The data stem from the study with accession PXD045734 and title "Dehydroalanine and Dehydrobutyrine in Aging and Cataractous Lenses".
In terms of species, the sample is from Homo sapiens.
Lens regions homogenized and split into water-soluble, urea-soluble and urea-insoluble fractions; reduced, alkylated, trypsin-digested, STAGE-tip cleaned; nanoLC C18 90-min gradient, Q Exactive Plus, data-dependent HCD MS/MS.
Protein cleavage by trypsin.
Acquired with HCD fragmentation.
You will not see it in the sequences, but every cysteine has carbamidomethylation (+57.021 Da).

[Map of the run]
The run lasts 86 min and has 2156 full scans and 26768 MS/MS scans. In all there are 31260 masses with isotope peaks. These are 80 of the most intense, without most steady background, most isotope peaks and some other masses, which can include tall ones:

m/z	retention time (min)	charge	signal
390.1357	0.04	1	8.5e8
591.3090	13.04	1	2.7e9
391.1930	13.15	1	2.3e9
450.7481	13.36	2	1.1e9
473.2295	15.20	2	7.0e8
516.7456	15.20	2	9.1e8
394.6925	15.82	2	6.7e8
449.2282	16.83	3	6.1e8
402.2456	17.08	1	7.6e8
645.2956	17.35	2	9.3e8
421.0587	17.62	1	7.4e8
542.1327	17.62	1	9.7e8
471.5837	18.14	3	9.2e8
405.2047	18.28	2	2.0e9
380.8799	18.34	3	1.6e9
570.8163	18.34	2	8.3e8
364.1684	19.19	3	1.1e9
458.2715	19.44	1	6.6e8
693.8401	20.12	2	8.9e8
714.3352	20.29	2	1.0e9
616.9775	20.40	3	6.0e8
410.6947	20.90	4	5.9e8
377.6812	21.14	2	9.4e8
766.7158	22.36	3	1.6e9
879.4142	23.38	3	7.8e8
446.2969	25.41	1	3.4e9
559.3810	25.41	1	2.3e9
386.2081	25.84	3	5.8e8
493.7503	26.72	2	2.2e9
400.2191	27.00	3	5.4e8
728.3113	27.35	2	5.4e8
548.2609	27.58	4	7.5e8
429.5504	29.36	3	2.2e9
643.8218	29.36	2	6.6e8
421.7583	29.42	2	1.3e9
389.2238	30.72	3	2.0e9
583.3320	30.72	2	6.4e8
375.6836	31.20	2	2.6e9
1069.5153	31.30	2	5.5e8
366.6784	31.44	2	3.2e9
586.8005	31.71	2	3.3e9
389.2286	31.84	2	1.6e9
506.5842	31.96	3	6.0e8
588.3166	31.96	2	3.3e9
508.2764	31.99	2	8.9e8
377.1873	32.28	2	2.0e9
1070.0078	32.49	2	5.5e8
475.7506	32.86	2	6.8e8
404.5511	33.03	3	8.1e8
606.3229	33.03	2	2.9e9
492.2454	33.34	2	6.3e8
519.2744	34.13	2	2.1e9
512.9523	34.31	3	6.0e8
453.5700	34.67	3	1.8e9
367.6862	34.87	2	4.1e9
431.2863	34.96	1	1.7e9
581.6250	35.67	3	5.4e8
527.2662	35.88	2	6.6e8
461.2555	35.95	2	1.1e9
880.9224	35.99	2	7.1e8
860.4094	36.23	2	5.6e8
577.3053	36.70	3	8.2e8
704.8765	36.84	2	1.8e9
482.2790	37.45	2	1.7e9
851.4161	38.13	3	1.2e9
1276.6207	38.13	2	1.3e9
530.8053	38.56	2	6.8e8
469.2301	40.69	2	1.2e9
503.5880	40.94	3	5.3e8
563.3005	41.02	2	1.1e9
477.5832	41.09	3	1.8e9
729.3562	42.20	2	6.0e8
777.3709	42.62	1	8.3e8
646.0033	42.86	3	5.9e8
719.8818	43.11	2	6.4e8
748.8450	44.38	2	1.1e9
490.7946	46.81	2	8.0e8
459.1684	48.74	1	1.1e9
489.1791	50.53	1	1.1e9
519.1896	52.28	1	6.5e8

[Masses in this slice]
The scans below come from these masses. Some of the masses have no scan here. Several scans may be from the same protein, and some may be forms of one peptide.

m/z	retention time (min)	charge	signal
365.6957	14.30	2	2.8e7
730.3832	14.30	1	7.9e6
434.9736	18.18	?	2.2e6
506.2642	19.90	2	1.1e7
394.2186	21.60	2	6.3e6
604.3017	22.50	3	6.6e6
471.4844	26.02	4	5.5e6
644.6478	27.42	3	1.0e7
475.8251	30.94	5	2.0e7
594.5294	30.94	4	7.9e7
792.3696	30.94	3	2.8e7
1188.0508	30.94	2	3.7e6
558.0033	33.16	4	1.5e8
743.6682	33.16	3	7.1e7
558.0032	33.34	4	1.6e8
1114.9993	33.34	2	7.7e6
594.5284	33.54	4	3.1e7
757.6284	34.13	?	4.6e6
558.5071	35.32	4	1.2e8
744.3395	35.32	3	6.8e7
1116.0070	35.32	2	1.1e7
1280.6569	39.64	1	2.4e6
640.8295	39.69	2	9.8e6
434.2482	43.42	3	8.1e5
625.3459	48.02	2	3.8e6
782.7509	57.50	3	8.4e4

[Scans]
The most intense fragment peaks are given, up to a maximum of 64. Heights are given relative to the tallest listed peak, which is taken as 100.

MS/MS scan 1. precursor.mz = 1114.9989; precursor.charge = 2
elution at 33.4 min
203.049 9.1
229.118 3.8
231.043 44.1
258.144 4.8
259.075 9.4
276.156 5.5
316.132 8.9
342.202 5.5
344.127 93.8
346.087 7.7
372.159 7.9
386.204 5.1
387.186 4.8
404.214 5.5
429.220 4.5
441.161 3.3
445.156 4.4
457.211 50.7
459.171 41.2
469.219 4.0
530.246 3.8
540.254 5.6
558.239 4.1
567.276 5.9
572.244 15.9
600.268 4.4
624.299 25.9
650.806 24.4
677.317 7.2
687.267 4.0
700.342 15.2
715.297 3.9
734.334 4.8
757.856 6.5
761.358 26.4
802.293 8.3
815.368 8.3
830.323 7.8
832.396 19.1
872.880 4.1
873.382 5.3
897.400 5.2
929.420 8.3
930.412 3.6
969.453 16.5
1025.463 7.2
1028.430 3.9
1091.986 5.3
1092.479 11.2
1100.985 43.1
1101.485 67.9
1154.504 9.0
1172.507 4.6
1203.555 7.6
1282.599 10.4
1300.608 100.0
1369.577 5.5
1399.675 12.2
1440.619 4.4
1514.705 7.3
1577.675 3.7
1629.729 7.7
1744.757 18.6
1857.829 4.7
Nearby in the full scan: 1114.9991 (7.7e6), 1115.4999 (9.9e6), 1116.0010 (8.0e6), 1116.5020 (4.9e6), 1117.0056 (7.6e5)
Leading candidate: M[Oxidation]E[Dehydrated]IIDDDVPSFHAHGYQEK 0.90
From: Beta-crystallin B2 (CRYBB2, P43320)
Assignments: 276.156 y2 | 404.214 y3 | 567.276 y4 | 624.299 y5 | 761.358 y6 | 832.396 y7 | 969.453 y8 | 1203.555 y10 | 1300.608 y11 | 650.806 y11^2 | 1399.675 y12 | 700.342 y12^2 | 1514.705 y13 | 757.856 y13^2 | 1629.729 y14 | 815.368 y14^2 | 1744.757 y15 | 872.880 y15^2 | 1857.829 y16 | 929.420 y16^2 | 259.075 b2 | 372.159 b3 | 600.268 b5 | 715.297 b6 | 830.323 b7 | 258.144 y2-H2O | 386.204 y3-H2O | 387.186 y3-NH3 | 1282.599 y11-H2O | 229.118 ID internal | 342.202 IID internal | 346.087 DDD internal | 445.156 DDDV internal | 459.171 IDDD internal | 469.219 PSFH internal | 540.254 PSFHA internal | 677.317 PSFHAH internal | 873.382 y15^2 iso1

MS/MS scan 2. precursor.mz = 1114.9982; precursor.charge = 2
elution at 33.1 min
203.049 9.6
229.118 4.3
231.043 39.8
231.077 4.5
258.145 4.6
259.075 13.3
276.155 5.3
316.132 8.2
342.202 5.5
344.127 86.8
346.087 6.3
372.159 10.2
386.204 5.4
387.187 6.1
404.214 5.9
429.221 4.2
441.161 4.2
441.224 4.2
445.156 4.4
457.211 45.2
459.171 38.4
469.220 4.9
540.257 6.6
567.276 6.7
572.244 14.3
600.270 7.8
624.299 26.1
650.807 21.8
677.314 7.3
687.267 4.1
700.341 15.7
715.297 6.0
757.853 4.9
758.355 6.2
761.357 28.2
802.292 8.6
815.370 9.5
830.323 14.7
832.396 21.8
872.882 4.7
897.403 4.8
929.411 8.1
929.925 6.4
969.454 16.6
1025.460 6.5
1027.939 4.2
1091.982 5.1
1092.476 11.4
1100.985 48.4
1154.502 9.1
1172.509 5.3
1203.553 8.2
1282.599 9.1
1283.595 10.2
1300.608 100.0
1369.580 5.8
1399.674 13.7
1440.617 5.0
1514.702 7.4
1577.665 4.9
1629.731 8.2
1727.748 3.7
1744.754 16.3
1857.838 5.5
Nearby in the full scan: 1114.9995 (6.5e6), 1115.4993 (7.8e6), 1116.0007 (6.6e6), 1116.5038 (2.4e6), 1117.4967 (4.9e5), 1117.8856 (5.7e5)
The same precursor as scan 1 and at about the same time. The peaks in common include that scan's y12^2, y13, y13^2, y14, y14^2, y15, y15^2 and y16.
Leading candidate: M[Oxidation]E[Dehydrated]IIDDDVPSFHAHGYQEK 0.90
From: Beta-crystallin B2 (CRYBB2, P43320)
Assignments: 276.155 y2 | 404.214 y3 | 567.276 y4 | 624.299 y5 | 761.357 y6 | 832.396 y7 | 969.454 y8 | 1203.553 y10 | 1300.608 y11 | 650.807 y11^2 | 1399.674 y12 | 700.341 y12^2 | 1514.702 y13 | 757.853 y13^2 | 1629.731 y14 | 815.370 y14^2 | 1744.754 y15 | 872.882 y15^2 | 1857.838 y16 | 259.075 b2 | 372.159 b3 | 600.270 b5 | 715.297 b6 | 830.323 b7 | 258.145 y2-H2O | 386.204 y3-H2O | 387.187 y3-NH3 | 1282.599 y11-H2O | 231.077 a2 | 229.118 ID internal | 342.202 IID internal | 346.087 DDD internal | 445.156 DDDV internal | 459.171 IDDD internal | 469.220 PSFH internal | 540.257 PSFHA internal | 677.314 PSFHAH internal | 758.355 y13^2 iso1 | 1283.595 y11-H2O iso1

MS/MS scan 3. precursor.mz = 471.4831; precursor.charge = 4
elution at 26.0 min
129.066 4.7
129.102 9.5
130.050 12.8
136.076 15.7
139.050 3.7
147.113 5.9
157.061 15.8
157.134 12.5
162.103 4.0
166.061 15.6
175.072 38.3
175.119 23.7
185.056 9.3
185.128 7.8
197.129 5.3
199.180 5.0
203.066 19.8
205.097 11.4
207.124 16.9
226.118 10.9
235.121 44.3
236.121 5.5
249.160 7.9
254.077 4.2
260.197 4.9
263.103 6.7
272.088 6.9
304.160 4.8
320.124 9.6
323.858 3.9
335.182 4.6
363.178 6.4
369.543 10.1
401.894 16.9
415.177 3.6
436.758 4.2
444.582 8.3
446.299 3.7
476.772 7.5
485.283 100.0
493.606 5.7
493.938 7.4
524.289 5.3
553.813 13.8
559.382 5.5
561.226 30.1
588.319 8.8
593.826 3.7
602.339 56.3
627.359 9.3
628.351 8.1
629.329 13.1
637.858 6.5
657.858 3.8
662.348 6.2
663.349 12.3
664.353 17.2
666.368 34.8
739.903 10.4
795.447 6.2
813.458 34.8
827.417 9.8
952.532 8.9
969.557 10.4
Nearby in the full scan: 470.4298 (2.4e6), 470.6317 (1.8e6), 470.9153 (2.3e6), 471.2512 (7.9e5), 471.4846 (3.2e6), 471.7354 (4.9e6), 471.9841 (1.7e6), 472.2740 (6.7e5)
Leading candidate: DSSDFGAPHPQVQSVRR 0.99
From: Beta-crystallin B2 (CRYBB2, P43320)
Assignments: 175.119 y1 | 436.758 y7^2 | 969.557 y8 | 485.283 y8^2 | 323.858 y8^3 | 553.813 y9^2 | 369.543 y9^3 | 602.339 y10^2 | 401.894 y10^3 | 637.858 y11^2 | 666.368 y12^2 | 444.582 y12^3 | 739.903 y13^2 | 493.606 y13^3 | 203.066 b2 | 628.351 y5-NH3 | 952.532 y8-NH3 | 476.772 y8-NH3^2 | 593.826 y10-NH3^2 | 657.858 y12-NH3^2 | 185.056 b2-H2O | 272.088 b3-H2O | 175.072 a2 | 129.066 GA internal | 205.097 FG internal | 207.124 PH-CO internal | 226.118 PQ internal | 235.121 PH internal | 263.103 DF internal | 320.124 DFG internal | 363.178 HPQ internal | 493.938 y13^3 iso1

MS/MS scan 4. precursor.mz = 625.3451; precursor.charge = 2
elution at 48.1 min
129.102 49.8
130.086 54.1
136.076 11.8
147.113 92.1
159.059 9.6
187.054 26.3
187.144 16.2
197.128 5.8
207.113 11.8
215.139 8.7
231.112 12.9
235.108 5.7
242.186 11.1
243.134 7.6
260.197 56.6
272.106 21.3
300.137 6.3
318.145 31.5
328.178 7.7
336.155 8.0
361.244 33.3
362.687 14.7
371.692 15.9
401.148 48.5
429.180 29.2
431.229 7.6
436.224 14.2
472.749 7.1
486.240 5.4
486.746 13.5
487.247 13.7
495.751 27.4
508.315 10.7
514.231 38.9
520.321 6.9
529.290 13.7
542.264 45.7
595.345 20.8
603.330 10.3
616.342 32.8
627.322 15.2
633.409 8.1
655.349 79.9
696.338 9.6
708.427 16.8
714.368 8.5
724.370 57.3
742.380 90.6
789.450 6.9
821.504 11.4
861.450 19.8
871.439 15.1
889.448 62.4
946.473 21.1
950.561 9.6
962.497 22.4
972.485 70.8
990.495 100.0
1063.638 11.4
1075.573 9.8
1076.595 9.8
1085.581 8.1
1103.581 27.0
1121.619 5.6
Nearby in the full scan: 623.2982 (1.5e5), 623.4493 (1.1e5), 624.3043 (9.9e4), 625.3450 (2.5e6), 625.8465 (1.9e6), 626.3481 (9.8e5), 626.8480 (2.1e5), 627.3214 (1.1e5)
Leading candidate: none found

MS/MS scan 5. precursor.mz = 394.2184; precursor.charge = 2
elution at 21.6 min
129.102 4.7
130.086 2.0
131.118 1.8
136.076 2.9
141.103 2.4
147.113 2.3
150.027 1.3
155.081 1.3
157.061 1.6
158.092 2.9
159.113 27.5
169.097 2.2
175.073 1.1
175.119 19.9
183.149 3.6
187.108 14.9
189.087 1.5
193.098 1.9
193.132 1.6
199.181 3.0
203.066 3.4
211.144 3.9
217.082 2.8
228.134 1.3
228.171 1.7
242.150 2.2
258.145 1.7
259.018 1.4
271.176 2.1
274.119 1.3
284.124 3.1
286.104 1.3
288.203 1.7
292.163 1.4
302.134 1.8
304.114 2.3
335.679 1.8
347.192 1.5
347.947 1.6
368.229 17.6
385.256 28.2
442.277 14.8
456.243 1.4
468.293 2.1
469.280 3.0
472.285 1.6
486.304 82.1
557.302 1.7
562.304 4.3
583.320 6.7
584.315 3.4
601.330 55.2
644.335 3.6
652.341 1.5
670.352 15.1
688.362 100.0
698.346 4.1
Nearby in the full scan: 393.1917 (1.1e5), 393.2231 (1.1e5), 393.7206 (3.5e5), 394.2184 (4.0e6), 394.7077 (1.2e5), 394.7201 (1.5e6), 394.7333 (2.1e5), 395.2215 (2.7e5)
Leading candidate: VSN[Deamidated]TPLR 0.99
From: Paralemmin-1 (PALM, O75781)
Assignments: 175.119 y1 | 288.203 y2 | 385.256 y3 | 486.304 y4 | 601.330 y5 | 688.362 y6 | 187.108 b2 | 302.134 b3 | 158.092 y1-NH3 | 271.176 y2-NH3 | 368.229 y3-NH3 | 468.293 y4-H2O | 469.280 y4-NH3 | 583.320 y5-H2O | 292.163 y5-H2O^2 | 670.352 y6-H2O | 335.679 y6-H2O^2 | 169.097 b2-H2O | 284.124 b3-H2O | 159.113 a2 | 175.073 SN[Deamidated]-CO internal | 183.149 PL-CO internal | 189.087 N[Deamidated]T-CO internal | 203.066 SN[Deamidated] internal | 211.144 PL internal | 217.082 N[Deamidated]T internal | 286.104 SN[Deamidated]T-H2O internal | 304.114 SN[Deamidated]T internal

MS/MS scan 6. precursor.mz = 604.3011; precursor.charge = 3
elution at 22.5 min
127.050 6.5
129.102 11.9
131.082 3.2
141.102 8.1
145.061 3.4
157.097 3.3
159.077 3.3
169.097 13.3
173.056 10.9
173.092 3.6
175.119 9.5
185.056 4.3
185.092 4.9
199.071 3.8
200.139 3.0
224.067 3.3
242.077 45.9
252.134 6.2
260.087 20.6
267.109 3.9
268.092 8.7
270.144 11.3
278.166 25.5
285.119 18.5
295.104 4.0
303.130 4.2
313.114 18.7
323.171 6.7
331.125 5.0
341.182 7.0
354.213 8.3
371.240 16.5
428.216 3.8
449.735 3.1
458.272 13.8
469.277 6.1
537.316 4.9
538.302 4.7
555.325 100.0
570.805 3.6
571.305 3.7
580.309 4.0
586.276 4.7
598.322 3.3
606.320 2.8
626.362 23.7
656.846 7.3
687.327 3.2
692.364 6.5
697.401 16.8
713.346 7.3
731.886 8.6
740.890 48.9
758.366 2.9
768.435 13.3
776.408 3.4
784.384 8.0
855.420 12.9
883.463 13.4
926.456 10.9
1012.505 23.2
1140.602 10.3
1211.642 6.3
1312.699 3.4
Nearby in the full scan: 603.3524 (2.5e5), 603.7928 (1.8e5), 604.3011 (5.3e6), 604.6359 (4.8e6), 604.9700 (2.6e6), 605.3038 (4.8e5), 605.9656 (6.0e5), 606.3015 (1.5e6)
Leading candidate: GDSAPATAKEN[Deamidated]AAAPSPVR 0.99
From: Paralemmin-1 (PALM, O75781)
Assignments: 175.119 y1 | 371.240 y3 | 458.272 y4 | 555.325 y5 | 278.166 y5^2 | 626.362 y6 | 697.401 y7 | 768.435 y8 | 883.463 y9 | 1012.505 y10 | 1140.602 y11 | 570.805 y11^2 | 1211.642 y12 | 606.320 y12^2 | 656.846 y13^2 | 692.364 y14^2 | 740.890 y15^2 | 776.408 y16^2 | 173.056 b2 | 260.087 b3 | 331.125 b4 | 354.213 y3-NH3 | 537.316 y5-H2O | 538.302 y5-NH3 | 731.886 y15-H2O^2 | 242.077 b3-H2O | 313.114 b4-H2O | 145.061 a2 | 303.130 a4 | 131.082 SA-CO internal | 141.102 AP-CO internal | 157.097 PS-CO internal | 159.077 SA internal | 169.097 AP internal | 173.092 AT internal | 185.092 PS internal | 200.139 AK internal | 252.134 PAT-H2O internal | 270.144 PAT internal | 341.182 APAT internal | 469.277 PATAK internal | 598.322 PATAKE internal | 571.305 y11^2 iso1

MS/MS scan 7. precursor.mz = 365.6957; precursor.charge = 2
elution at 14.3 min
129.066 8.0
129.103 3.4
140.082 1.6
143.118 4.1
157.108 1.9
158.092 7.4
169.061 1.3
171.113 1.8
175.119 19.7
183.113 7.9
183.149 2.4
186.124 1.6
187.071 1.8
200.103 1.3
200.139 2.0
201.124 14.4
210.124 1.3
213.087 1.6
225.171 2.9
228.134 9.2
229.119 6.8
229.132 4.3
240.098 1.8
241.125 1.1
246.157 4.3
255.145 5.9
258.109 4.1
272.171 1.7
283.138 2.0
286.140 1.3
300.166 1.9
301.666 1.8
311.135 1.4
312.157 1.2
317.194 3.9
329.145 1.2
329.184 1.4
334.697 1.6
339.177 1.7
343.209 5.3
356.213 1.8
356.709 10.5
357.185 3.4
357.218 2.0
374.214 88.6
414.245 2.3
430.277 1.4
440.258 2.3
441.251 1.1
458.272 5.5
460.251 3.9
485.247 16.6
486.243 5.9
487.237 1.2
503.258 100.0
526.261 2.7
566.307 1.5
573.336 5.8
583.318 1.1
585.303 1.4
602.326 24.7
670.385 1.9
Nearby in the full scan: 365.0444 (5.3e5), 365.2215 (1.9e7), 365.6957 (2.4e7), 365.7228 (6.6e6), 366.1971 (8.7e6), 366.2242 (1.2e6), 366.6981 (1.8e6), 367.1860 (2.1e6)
Leading candidate: GAVEGAAR 0.99
From: Paralemmin-1 (PALM, O75781)
Assignments: 175.119 y1 | 246.157 y2 | 317.194 y3 | 374.214 y4 | 503.258 y5 | 602.326 y6 | 301.666 y6^2 | 129.066 b2 | 228.134 b3 | 157.108 y1-H2O | 158.092 y1-NH3 | 229.132 y2-NH3 | 300.166 y3-NH3 | 485.247 y5-H2O | 585.303 y6-NH3 | 210.124 b3-H2O | 200.139 a3 | 357.185 prec-NH3^2 | 143.118 AV-CO internal | 169.061 EG-H2O internal | 171.113 AV internal | 187.071 EG internal | 200.103 GAA internal | 201.124 VE-CO internal | 229.119 VE internal | 240.098 EGA-H2O internal | 258.109 EGA internal | 286.140 VEG internal | 329.145 EGAA internal

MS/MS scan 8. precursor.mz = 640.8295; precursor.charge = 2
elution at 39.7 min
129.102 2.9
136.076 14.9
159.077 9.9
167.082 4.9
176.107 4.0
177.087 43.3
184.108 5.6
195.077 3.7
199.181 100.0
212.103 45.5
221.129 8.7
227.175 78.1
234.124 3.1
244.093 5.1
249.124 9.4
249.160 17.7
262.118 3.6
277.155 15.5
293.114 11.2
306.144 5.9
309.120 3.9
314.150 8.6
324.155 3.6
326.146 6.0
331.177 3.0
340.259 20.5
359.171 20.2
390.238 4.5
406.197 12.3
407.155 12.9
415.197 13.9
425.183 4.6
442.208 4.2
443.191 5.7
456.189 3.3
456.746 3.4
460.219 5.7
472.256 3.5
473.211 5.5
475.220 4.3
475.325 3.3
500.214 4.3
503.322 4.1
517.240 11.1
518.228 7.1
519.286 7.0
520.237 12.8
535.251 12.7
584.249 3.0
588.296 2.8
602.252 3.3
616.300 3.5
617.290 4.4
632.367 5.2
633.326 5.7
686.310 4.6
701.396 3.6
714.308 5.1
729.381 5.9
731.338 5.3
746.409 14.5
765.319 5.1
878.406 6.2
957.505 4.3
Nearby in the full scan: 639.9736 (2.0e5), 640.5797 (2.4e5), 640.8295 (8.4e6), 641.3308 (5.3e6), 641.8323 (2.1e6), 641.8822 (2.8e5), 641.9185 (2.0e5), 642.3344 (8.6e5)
Leading candidate: IILYENPNFTG 0.99
From: Beta-crystallin B2 (CRYBB2, P43320)
Assignments: 177.087 y2 | 324.155 y3 | 535.251 y5 | 227.175 b2 | 340.259 b3 | 503.322 b4 | 632.367 b5 | 746.409 b6 | 957.505 b8 | 159.077 y2-H2O | 306.144 y3-H2O | 517.240 y5-H2O | 518.228 y5-NH3 | 729.381 b6-NH3 | 199.181 a2 | 475.325 a4 | 184.108 NP-CO internal | 212.103 NP internal | 221.129 FT-CO internal | 234.124 NF-CO internal | 244.093 EN internal | 249.124 FT internal | 249.160 LY-CO internal | 262.118 NF internal | 277.155 LY internal | 293.114 YE internal | 326.146 NPN internal | 359.171 PNF internal | 390.238 ILY internal | 406.197 LYE internal | 407.155 YEN internal | 460.219 PNFT internal | 473.211 NPNF internal | 520.237 LYEN internal | 136.076 immonium Y

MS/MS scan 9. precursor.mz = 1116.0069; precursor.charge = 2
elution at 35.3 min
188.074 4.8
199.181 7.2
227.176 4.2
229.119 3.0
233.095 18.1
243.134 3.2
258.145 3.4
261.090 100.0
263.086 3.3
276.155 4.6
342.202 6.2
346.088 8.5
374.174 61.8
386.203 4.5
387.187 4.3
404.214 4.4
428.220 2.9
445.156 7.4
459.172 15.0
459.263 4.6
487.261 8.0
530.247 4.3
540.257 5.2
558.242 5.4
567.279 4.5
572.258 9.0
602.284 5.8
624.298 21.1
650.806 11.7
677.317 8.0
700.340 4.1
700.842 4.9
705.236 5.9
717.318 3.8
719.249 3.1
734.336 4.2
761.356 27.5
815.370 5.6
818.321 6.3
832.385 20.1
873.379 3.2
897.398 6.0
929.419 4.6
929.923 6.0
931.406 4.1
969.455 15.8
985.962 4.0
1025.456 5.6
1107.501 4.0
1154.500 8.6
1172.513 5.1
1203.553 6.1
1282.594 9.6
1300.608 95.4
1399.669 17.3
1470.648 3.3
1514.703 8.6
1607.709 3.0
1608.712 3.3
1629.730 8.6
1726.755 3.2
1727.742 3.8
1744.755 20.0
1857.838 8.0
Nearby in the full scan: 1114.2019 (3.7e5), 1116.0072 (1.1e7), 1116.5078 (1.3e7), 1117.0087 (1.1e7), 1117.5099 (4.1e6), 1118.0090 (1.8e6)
Compared with scan 1, the neutral mass is about 2.02 Da heavier. Recurring here: that scan's y12, y12^2, y13, y14, y14^2, y15, y16 and y16^2. Shifted by that mass: scan 1's b2 to 261.090, b3 to 374.174, b5 to 602.284, b6 to 717.318.
Leading candidate: MEIIDDDVPSFHAHGYQEK 0.99
From: Beta-crystallin B2 (CRYBB2, P43320)
Assignments: 276.155 y2 | 404.214 y3 | 567.279 y4 | 624.298 y5 | 761.356 y6 | 832.385 y7 | 969.455 y8 | 1203.553 y10 | 1300.608 y11 | 650.806 y11^2 | 1399.669 y12 | 700.340 y12^2 | 1514.703 y13 | 1629.730 y14 | 815.370 y14^2 | 1744.755 y15 | 1857.838 y16 | 929.419 y16^2 | 985.962 y17^2 | 261.090 b2 | 374.174 b3 | 487.261 b4 | 602.284 b5 | 717.318 b6 | 931.406 b8 | 1470.648 b13 | 1607.709 b14 | 258.145 y2-H2O | 386.203 y3-H2O | 387.187 y3-NH3 | 1282.594 y11-H2O | 1726.755 y15-H2O | 1727.742 y15-NH3 | 233.095 a2 | 459.263 a4 | 1107.501 prec-NH3^2 | 199.181 II-CO internal | 227.176 II internal | 229.119 ID internal | 243.134 EI internal | 342.202 IID internal | 346.088 DDD internal | 445.156 DDDV internal | 459.172 IDDD internal | 540.257 PSFHA internal | 677.317 PSFHAH internal | 700.842 y12^2 iso1 | 929.923 y16^2 iso1 | 1608.712 b14 iso1

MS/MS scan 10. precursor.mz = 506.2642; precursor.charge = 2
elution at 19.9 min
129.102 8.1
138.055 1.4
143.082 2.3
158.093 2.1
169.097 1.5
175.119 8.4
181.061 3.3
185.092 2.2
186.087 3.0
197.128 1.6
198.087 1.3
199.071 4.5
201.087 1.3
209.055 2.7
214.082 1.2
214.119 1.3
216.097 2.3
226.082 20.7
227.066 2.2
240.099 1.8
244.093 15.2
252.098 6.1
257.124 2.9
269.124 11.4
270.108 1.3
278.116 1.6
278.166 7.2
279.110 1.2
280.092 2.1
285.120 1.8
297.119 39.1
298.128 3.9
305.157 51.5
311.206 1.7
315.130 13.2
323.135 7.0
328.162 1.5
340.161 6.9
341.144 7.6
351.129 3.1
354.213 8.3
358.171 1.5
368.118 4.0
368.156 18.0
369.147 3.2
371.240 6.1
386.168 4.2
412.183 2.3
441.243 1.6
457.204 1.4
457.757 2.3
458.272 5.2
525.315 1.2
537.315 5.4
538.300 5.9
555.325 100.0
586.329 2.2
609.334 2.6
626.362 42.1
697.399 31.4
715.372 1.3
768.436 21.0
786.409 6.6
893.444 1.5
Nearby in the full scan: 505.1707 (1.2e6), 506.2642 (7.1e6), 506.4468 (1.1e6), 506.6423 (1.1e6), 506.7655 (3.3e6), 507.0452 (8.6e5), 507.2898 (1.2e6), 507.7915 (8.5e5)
Relative to scan 6, this peptide measures about 799.37 Da lighter. Recurring here: that scan's y1, y3, y4, y5, y5^2, y6, y7 and y8.
Leading candidate: ENAAAPSPVR 0.99
From: Paralemmin-1 (PALM, O75781)
Assignments: 175.119 y1 | 371.240 y3 | 458.272 y4 | 555.325 y5 | 278.166 y5^2 | 626.362 y6 | 697.399 y7 | 768.436 y8 | 244.093 b2 | 315.130 b3 | 386.168 b4 | 457.204 b5 | 158.093 y1-NH3 | 354.213 y3-NH3 | 441.243 y4-NH3 | 537.315 y5-H2O | 538.300 y5-NH3 | 609.334 y6-NH3 | 226.082 b2-H2O | 227.066 b2-NH3 | 297.119 b3-H2O | 368.156 b4-H2O | 216.097 a2 | 358.171 a4 | 143.082 AA internal | 169.097 AP internal | 185.092 PS internal | 186.087 NA internal | 197.128 PV internal | 214.119 AAA internal | 257.124 NAA internal | 328.162 NAAA internal

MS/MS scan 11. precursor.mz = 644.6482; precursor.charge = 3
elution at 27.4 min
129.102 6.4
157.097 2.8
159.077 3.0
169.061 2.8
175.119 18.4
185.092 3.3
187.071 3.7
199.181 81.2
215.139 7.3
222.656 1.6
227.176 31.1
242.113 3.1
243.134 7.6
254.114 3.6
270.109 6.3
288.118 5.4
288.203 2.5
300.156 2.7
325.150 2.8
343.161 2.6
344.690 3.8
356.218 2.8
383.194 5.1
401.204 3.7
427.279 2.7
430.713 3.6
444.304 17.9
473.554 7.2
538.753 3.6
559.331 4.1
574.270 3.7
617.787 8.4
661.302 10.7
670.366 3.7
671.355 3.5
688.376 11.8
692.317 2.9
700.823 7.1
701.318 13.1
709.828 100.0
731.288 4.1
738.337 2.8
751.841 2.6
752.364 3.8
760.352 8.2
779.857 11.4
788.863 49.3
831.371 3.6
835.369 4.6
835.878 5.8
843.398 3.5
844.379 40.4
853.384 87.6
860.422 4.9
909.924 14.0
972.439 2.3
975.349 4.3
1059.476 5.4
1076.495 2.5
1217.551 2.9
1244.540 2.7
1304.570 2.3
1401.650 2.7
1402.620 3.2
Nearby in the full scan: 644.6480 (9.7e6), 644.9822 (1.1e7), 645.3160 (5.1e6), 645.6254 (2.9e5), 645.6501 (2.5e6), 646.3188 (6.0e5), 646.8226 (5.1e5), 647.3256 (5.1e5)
Leading candidate: LLEGTPSSASEGDEDLRR 0.99
From: Paralemmin-1 (PALM, O75781)
Assignments: 175.119 y1 | 444.304 y3 | 222.656 y3^2 | 559.331 y4 | 688.376 y5 | 344.690 y5^2 | 860.422 y7 | 430.713 y7^2 | 1076.495 y9 | 538.753 y9^2 | 574.270 y10^2 | 617.787 y11^2 | 661.302 y12^2 | 709.828 y13^2 | 760.352 y14^2 | 788.863 y15^2 | 853.384 y16^2 | 909.924 y17^2 | 227.176 b2 | 356.218 b3 | 427.279 y3-NH3 | 670.366 y5-H2O | 843.398 y7-NH3 | 972.439 y8-NH3 | 1059.476 y9-NH3 | 1304.570 y12-NH3 | 700.823 y13-H2O^2 | 701.318 y13-NH3^2 | 751.841 y14-NH3^2 | 779.857 y15-H2O^2 | 844.379 y16-H2O^2 | 199.181 a2 | 157.097 PS-CO internal | 159.077 GT internal | 169.061 EG-H2O internal | 185.092 PS internal | 187.071 EG internal | 215.139 LE-CO internal | 243.134 LE internal | 270.109 EGT-H2O internal | 288.118 EGT internal | 300.156 LEG internal | 343.161 GTPS internal | 401.204 LEGT internal

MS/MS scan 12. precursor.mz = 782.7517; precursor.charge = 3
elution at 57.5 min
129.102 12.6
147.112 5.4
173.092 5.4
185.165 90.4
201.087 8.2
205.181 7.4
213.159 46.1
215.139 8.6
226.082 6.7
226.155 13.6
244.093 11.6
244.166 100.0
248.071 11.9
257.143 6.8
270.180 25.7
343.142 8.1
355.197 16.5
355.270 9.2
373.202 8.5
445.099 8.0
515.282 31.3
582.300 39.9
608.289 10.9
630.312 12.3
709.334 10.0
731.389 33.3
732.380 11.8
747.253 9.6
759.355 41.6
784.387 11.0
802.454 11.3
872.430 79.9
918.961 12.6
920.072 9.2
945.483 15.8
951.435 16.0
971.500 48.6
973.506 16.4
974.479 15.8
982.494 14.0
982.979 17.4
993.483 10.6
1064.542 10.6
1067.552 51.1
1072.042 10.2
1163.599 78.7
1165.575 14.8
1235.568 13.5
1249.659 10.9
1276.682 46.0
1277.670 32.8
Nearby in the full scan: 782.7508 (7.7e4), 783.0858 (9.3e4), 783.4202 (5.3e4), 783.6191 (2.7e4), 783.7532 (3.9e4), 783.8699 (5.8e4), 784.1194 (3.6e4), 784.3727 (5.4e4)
Leading candidate: VLGLQDTITAELVVIEDAAEPK with a sodium ion in place of a proton (+21.982 Da); the site is not settled 0.90
From: Paralemmin-1 (PALM, O75781)
Assignments: 147.112 y1 | 244.166 y2 | 373.202 y3 | 515.282 y5 | 630.312 y6 | 759.355 y7 | 872.430 y8 | 971.500 y9 | 982.494 y18^2 | 1067.552 y20^2 | 213.159 b2 | 270.180 b3 | 1163.599 b11 | 1276.682 b12 | 129.102 y1-H2O | 226.155 y2-H2O | 355.197 y3-H2O | 973.506 y18-H2O^2 | 185.165 a2 | 173.092 TA internal | 201.087 AE internal | 215.139 TI internal

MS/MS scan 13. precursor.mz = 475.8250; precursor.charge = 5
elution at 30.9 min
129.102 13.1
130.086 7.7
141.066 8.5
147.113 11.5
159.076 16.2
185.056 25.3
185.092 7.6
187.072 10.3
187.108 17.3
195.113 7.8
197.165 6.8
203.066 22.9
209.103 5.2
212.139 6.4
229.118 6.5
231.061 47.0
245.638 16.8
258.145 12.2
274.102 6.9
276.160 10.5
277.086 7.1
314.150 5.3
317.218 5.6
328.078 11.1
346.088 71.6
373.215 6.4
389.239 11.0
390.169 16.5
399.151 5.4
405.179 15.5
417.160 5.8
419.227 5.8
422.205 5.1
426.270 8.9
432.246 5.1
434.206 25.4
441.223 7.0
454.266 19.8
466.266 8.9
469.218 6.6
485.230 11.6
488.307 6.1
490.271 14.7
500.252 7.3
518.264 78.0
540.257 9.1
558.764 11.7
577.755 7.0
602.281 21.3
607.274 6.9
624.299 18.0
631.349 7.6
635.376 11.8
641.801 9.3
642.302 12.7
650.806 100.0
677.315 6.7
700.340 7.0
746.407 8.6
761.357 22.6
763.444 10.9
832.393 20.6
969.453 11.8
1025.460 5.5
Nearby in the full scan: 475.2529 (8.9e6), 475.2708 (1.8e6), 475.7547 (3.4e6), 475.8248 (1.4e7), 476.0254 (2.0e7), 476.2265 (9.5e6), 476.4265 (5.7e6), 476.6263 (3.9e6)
Relative to scan 9, this peptide measures about 144.09 Da heavier. The peaks in common include scan 9's y5, y6, y7, y8, y11^2 and y12^2. Moved by the same mass: scan 9's b2 to 405.179 (b3 here), b3 to 518.264 (b4 here), b4 to 631.349 (b5 here).
Leading candidate: KM[Oxidation]EIIDDDVPSFHAHGYQEK 0.99
From: Beta-crystallin B2 (CRYBB2, P43320)
Assignments: 147.113 y1 | 624.299 y5 | 761.357 y6 | 832.393 y7 | 969.453 y8 | 485.230 y8^2 | 558.764 y9^2 | 602.281 y10^2 | 650.806 y11^2 | 434.206 y11^3 | 700.340 y12^2 | 405.179 b3 | 518.264 b4 | 631.349 b5 | 129.102 y1-H2O | 130.086 y1-NH3 | 258.145 y2-H2O | 607.274 y5-NH3 | 641.801 y11-H2O^2 | 212.139 b2-CH4SO | 454.266 b4-CH4SO | 500.252 b4-H2O | 490.271 a4 | 185.092 PS internal | 203.066 DD-CO internal | 209.103 HA internal | 229.118 ID internal | 231.061 DD internal | 277.086 M[Oxidation]E internal | 346.088 DDD internal | 390.169 M[Oxidation]EI internal | 469.218 PSFH internal | 540.257 PSFHA internal | 677.315 PSFHAH internal | 642.302 y11-H2O^2 iso1

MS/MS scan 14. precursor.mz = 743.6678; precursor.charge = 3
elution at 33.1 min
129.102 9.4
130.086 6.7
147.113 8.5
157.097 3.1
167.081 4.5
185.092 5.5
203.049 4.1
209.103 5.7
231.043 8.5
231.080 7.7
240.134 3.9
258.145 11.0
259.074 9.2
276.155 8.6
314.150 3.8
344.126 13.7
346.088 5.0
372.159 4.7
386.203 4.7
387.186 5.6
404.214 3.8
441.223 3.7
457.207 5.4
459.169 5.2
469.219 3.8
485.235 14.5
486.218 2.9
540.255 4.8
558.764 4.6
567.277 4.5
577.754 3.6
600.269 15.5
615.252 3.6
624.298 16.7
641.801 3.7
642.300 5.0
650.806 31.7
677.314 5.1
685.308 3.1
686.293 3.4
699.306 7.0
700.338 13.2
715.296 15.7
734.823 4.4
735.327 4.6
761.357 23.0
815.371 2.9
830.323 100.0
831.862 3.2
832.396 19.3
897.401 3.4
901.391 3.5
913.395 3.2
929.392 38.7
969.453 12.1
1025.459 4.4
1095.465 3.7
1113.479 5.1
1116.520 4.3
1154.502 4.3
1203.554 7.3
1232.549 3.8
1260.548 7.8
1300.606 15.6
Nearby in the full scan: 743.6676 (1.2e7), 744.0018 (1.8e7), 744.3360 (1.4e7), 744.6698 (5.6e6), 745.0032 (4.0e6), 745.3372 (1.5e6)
The same neutral mass as scan 2, at another charge and at about the same time. Shared peaks include scan 2's y6, y7, y8, y10, y11, y11^2, y12^2 and y14^2.
Leading candidate: M[Oxidation]E[Dehydrated]IIDDDVPSFHAHGYQEK 0.85 or something unlisted 0.15
From: Beta-crystallin B2 (CRYBB2, P43320)
Assignments: 147.113 y1 | 276.155 y2 | 404.214 y3 | 567.277 y4 | 624.298 y5 | 761.357 y6 | 832.396 y7 | 969.453 y8 | 1116.520 y9 | 558.764 y9^2 | 1203.554 y10 | 1300.606 y11 | 650.806 y11^2 | 700.338 y12^2 | 815.371 y14^2 | 259.074 b2 | 372.159 b3 | 600.269 b5 | 715.296 b6 | 830.323 b7 | 929.392 b8 | 1113.479 b10 | 1260.548 b11 | 699.306 b12^2 | 734.823 b13^2 | 831.862 b15^2 | 913.395 b16^2 | 129.102 y1-H2O | 130.086 y1-NH3 | 258.145 y2-H2O | 386.203 y3-H2O | 387.186 y3-NH3 | 641.801 y11-H2O^2 | 1095.465 b10-H2O | 231.080 a2 | 901.391 a8 | 1232.549 a11 | 157.097 PS-CO internal | 167.081 PS-H2O internal | 185.092 PS internal | 209.103 HA internal | 346.088 DDD internal | 459.169 IDDD internal | 469.219 PSFH internal | 540.255 PSFHA internal | 677.314 PSFHAH internal | 642.300 y11-H2O^2 iso1 | 735.327 b13^2 iso1

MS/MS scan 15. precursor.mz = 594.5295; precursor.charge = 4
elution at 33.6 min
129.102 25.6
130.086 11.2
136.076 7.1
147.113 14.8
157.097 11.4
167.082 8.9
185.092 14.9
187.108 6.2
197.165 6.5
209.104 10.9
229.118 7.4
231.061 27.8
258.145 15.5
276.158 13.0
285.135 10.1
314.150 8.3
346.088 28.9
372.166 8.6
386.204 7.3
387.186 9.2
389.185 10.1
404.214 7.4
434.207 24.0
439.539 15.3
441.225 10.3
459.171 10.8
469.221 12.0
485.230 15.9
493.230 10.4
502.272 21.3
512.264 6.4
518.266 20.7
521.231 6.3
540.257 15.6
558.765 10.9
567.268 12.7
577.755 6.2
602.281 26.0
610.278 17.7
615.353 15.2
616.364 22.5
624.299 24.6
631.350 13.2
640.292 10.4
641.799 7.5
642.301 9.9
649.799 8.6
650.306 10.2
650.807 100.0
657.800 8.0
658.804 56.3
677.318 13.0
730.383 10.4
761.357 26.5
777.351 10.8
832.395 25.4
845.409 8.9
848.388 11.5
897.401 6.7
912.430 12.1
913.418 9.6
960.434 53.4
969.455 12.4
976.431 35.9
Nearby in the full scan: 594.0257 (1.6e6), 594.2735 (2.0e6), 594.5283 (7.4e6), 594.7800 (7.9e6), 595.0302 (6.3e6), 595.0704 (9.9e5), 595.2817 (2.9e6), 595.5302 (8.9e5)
Same neutral mass as scan 13, at another charge, but 3 min later. A modification may sit on another residue here, which would move the fragments between the two sites. Recurring here: that scan's y1, y5, y6, y7, y8, y8^2, y9^2 and y10^2.
Leading candidate: KMEIIDDDVP[Oxidation]SFHAHGYQEK 0.70 or KM[Oxidation]EIIDDDVPSFHAHGYQEK 0.25
From: Beta-crystallin B2 (CRYBB2, P43320)
Assignments for the first candidate: 147.113 y1 | 276.158 y2 | 404.214 y3 | 624.299 y5 | 761.357 y6 | 832.395 y7 | 969.455 y8 | 485.230 y8^2 | 558.765 y9^2 | 602.281 y10^2 | 658.804 y11^2 | 439.539 y11^3 | 389.185 b3 | 502.272 b4 | 615.353 b5 | 730.383 b6 | 845.409 b7 | 960.434 b8 | 129.102 y1-H2O | 130.086 y1-NH3 | 258.145 y2-H2O | 386.204 y3-H2O | 387.186 y3-NH3 | 649.799 y11-H2O^2 | 209.104 HA internal | 229.118 ID internal | 231.061 DD internal | 285.135 FH internal | 346.088 DDD internal | 372.166 SFH internal | 459.171 IDDD internal | 493.230 FHAH internal | 136.076 immonium Y | 650.306 y11-H2O^2 iso1

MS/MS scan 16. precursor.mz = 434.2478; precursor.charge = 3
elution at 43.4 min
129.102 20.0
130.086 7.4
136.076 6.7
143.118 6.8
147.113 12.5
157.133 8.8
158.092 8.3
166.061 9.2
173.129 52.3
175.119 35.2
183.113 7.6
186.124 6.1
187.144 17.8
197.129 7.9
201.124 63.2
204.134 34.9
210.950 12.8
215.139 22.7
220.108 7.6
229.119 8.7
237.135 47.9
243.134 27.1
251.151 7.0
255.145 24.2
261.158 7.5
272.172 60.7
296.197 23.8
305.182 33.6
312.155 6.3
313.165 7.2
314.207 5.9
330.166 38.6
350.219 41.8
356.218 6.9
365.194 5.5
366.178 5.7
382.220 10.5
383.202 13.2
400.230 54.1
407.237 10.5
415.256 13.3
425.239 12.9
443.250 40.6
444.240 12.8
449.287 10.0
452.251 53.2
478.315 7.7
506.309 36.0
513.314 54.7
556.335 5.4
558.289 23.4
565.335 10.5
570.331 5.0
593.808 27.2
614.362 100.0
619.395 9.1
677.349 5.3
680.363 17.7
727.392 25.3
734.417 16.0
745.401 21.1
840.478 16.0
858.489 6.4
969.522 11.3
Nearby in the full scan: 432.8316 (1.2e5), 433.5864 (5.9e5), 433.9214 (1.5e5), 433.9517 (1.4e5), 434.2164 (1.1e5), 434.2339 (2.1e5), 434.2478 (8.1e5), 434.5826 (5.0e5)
Leading candidate: ISLEIMTLQPR 0.99
From: Flotillin-2 (FLOT2, Q14254)
Assignments: 175.119 y1 | 272.172 y2 | 400.230 y3 | 513.314 y4 | 614.362 y5 | 745.401 y6 | 858.489 y7 | 201.124 b2 | 314.207 b3 | 443.250 b4 | 556.335 b5 | 158.092 y1-NH3 | 255.145 y2-NH3 | 382.220 y3-H2O | 383.202 y3-NH3 | 727.392 y6-H2O | 840.478 y7-H2O | 969.522 y8-H2O | 183.113 b2-H2O | 296.197 b3-H2O | 425.239 b4-H2O | 173.129 a2 | 415.256 a4 | 187.144 TL-CO internal | 197.129 TL-H2O internal | 215.139 TL internal | 243.134 LE internal | 312.155 SLE-H2O internal | 330.166 SLE internal | 356.218 LEI internal

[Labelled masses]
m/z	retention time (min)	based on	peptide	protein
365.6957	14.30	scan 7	GAVEGAAR	PALM
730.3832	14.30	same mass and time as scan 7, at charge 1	GAVEGAAR	PALM
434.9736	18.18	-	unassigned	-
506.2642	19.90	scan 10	ENAAAPSPVR	PALM
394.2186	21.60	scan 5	VSN[Deamidated]TPLR	PALM
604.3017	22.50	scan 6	GDSAPATAKEN[Deamidated]AAAPSPVR	PALM
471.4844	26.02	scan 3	DSSDFGAPHPQVQSVRR	CRYBB2
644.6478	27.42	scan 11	LLEGTPSSASEGDEDLRR	PALM
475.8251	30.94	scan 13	KM[Oxidation]EIIDDDVPSFHAHGYQEK	CRYBB2
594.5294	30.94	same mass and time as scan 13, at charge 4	KM[Oxidation]EIIDDDVPSFHAHGYQEK	CRYBB2
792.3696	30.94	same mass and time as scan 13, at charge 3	KM[Oxidation]EIIDDDVPSFHAHGYQEK	CRYBB2
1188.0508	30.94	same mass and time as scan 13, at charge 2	KM[Oxidation]EIIDDDVPSFHAHGYQEK	CRYBB2
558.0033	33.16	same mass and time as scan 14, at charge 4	M[Oxidation]E[Dehydrated]IIDDDVPSFHAHGYQEK	CRYBB2
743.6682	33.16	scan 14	M[Oxidation]E[Dehydrated]IIDDDVPSFHAHGYQEK	CRYBB2
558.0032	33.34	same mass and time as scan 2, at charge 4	M[Oxidation]E[Dehydrated]IIDDDVPSFHAHGYQEK	CRYBB2
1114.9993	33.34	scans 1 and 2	M[Oxidation]E[Dehydrated]IIDDDVPSFHAHGYQEK	CRYBB2
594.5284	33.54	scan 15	KMEIIDDDVP[Oxidation]SFHAHGYQEK (site uncertain)	CRYBB2
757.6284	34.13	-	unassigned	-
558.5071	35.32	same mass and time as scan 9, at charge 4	MEIIDDDVPSFHAHGYQEK	CRYBB2
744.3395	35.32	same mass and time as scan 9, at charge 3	MEIIDDDVPSFHAHGYQEK	CRYBB2
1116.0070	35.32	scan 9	MEIIDDDVPSFHAHGYQEK	CRYBB2
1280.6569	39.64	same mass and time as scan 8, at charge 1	IILYENPNFTG	CRYBB2
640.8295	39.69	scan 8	IILYENPNFTG	CRYBB2
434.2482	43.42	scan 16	ISLEIMTLQPR	FLOT2
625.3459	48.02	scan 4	unassigned	-
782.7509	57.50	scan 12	VLGLQDTITAELVVIEDAAEPK with a sodium ion in place of a proton (+21.982 Da) (unlocalised)	PALM

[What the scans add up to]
- Scans 1, 2, 3, 8, 9, 13, 14 and 15: 4 peptides of Beta-crystallin B2 (CRYBB2, P43320). These scans cover residues 109-119, 121-140 and 173-189 of its 205 residues.
- Scans 5, 6, 7, 10, 11 and 12: 6 peptides of Paralemmin-1 (PALM, O75781). These scans cover residues 55-72, 101-119, 151-157, 258-265 and 317-338 of its 387 residues.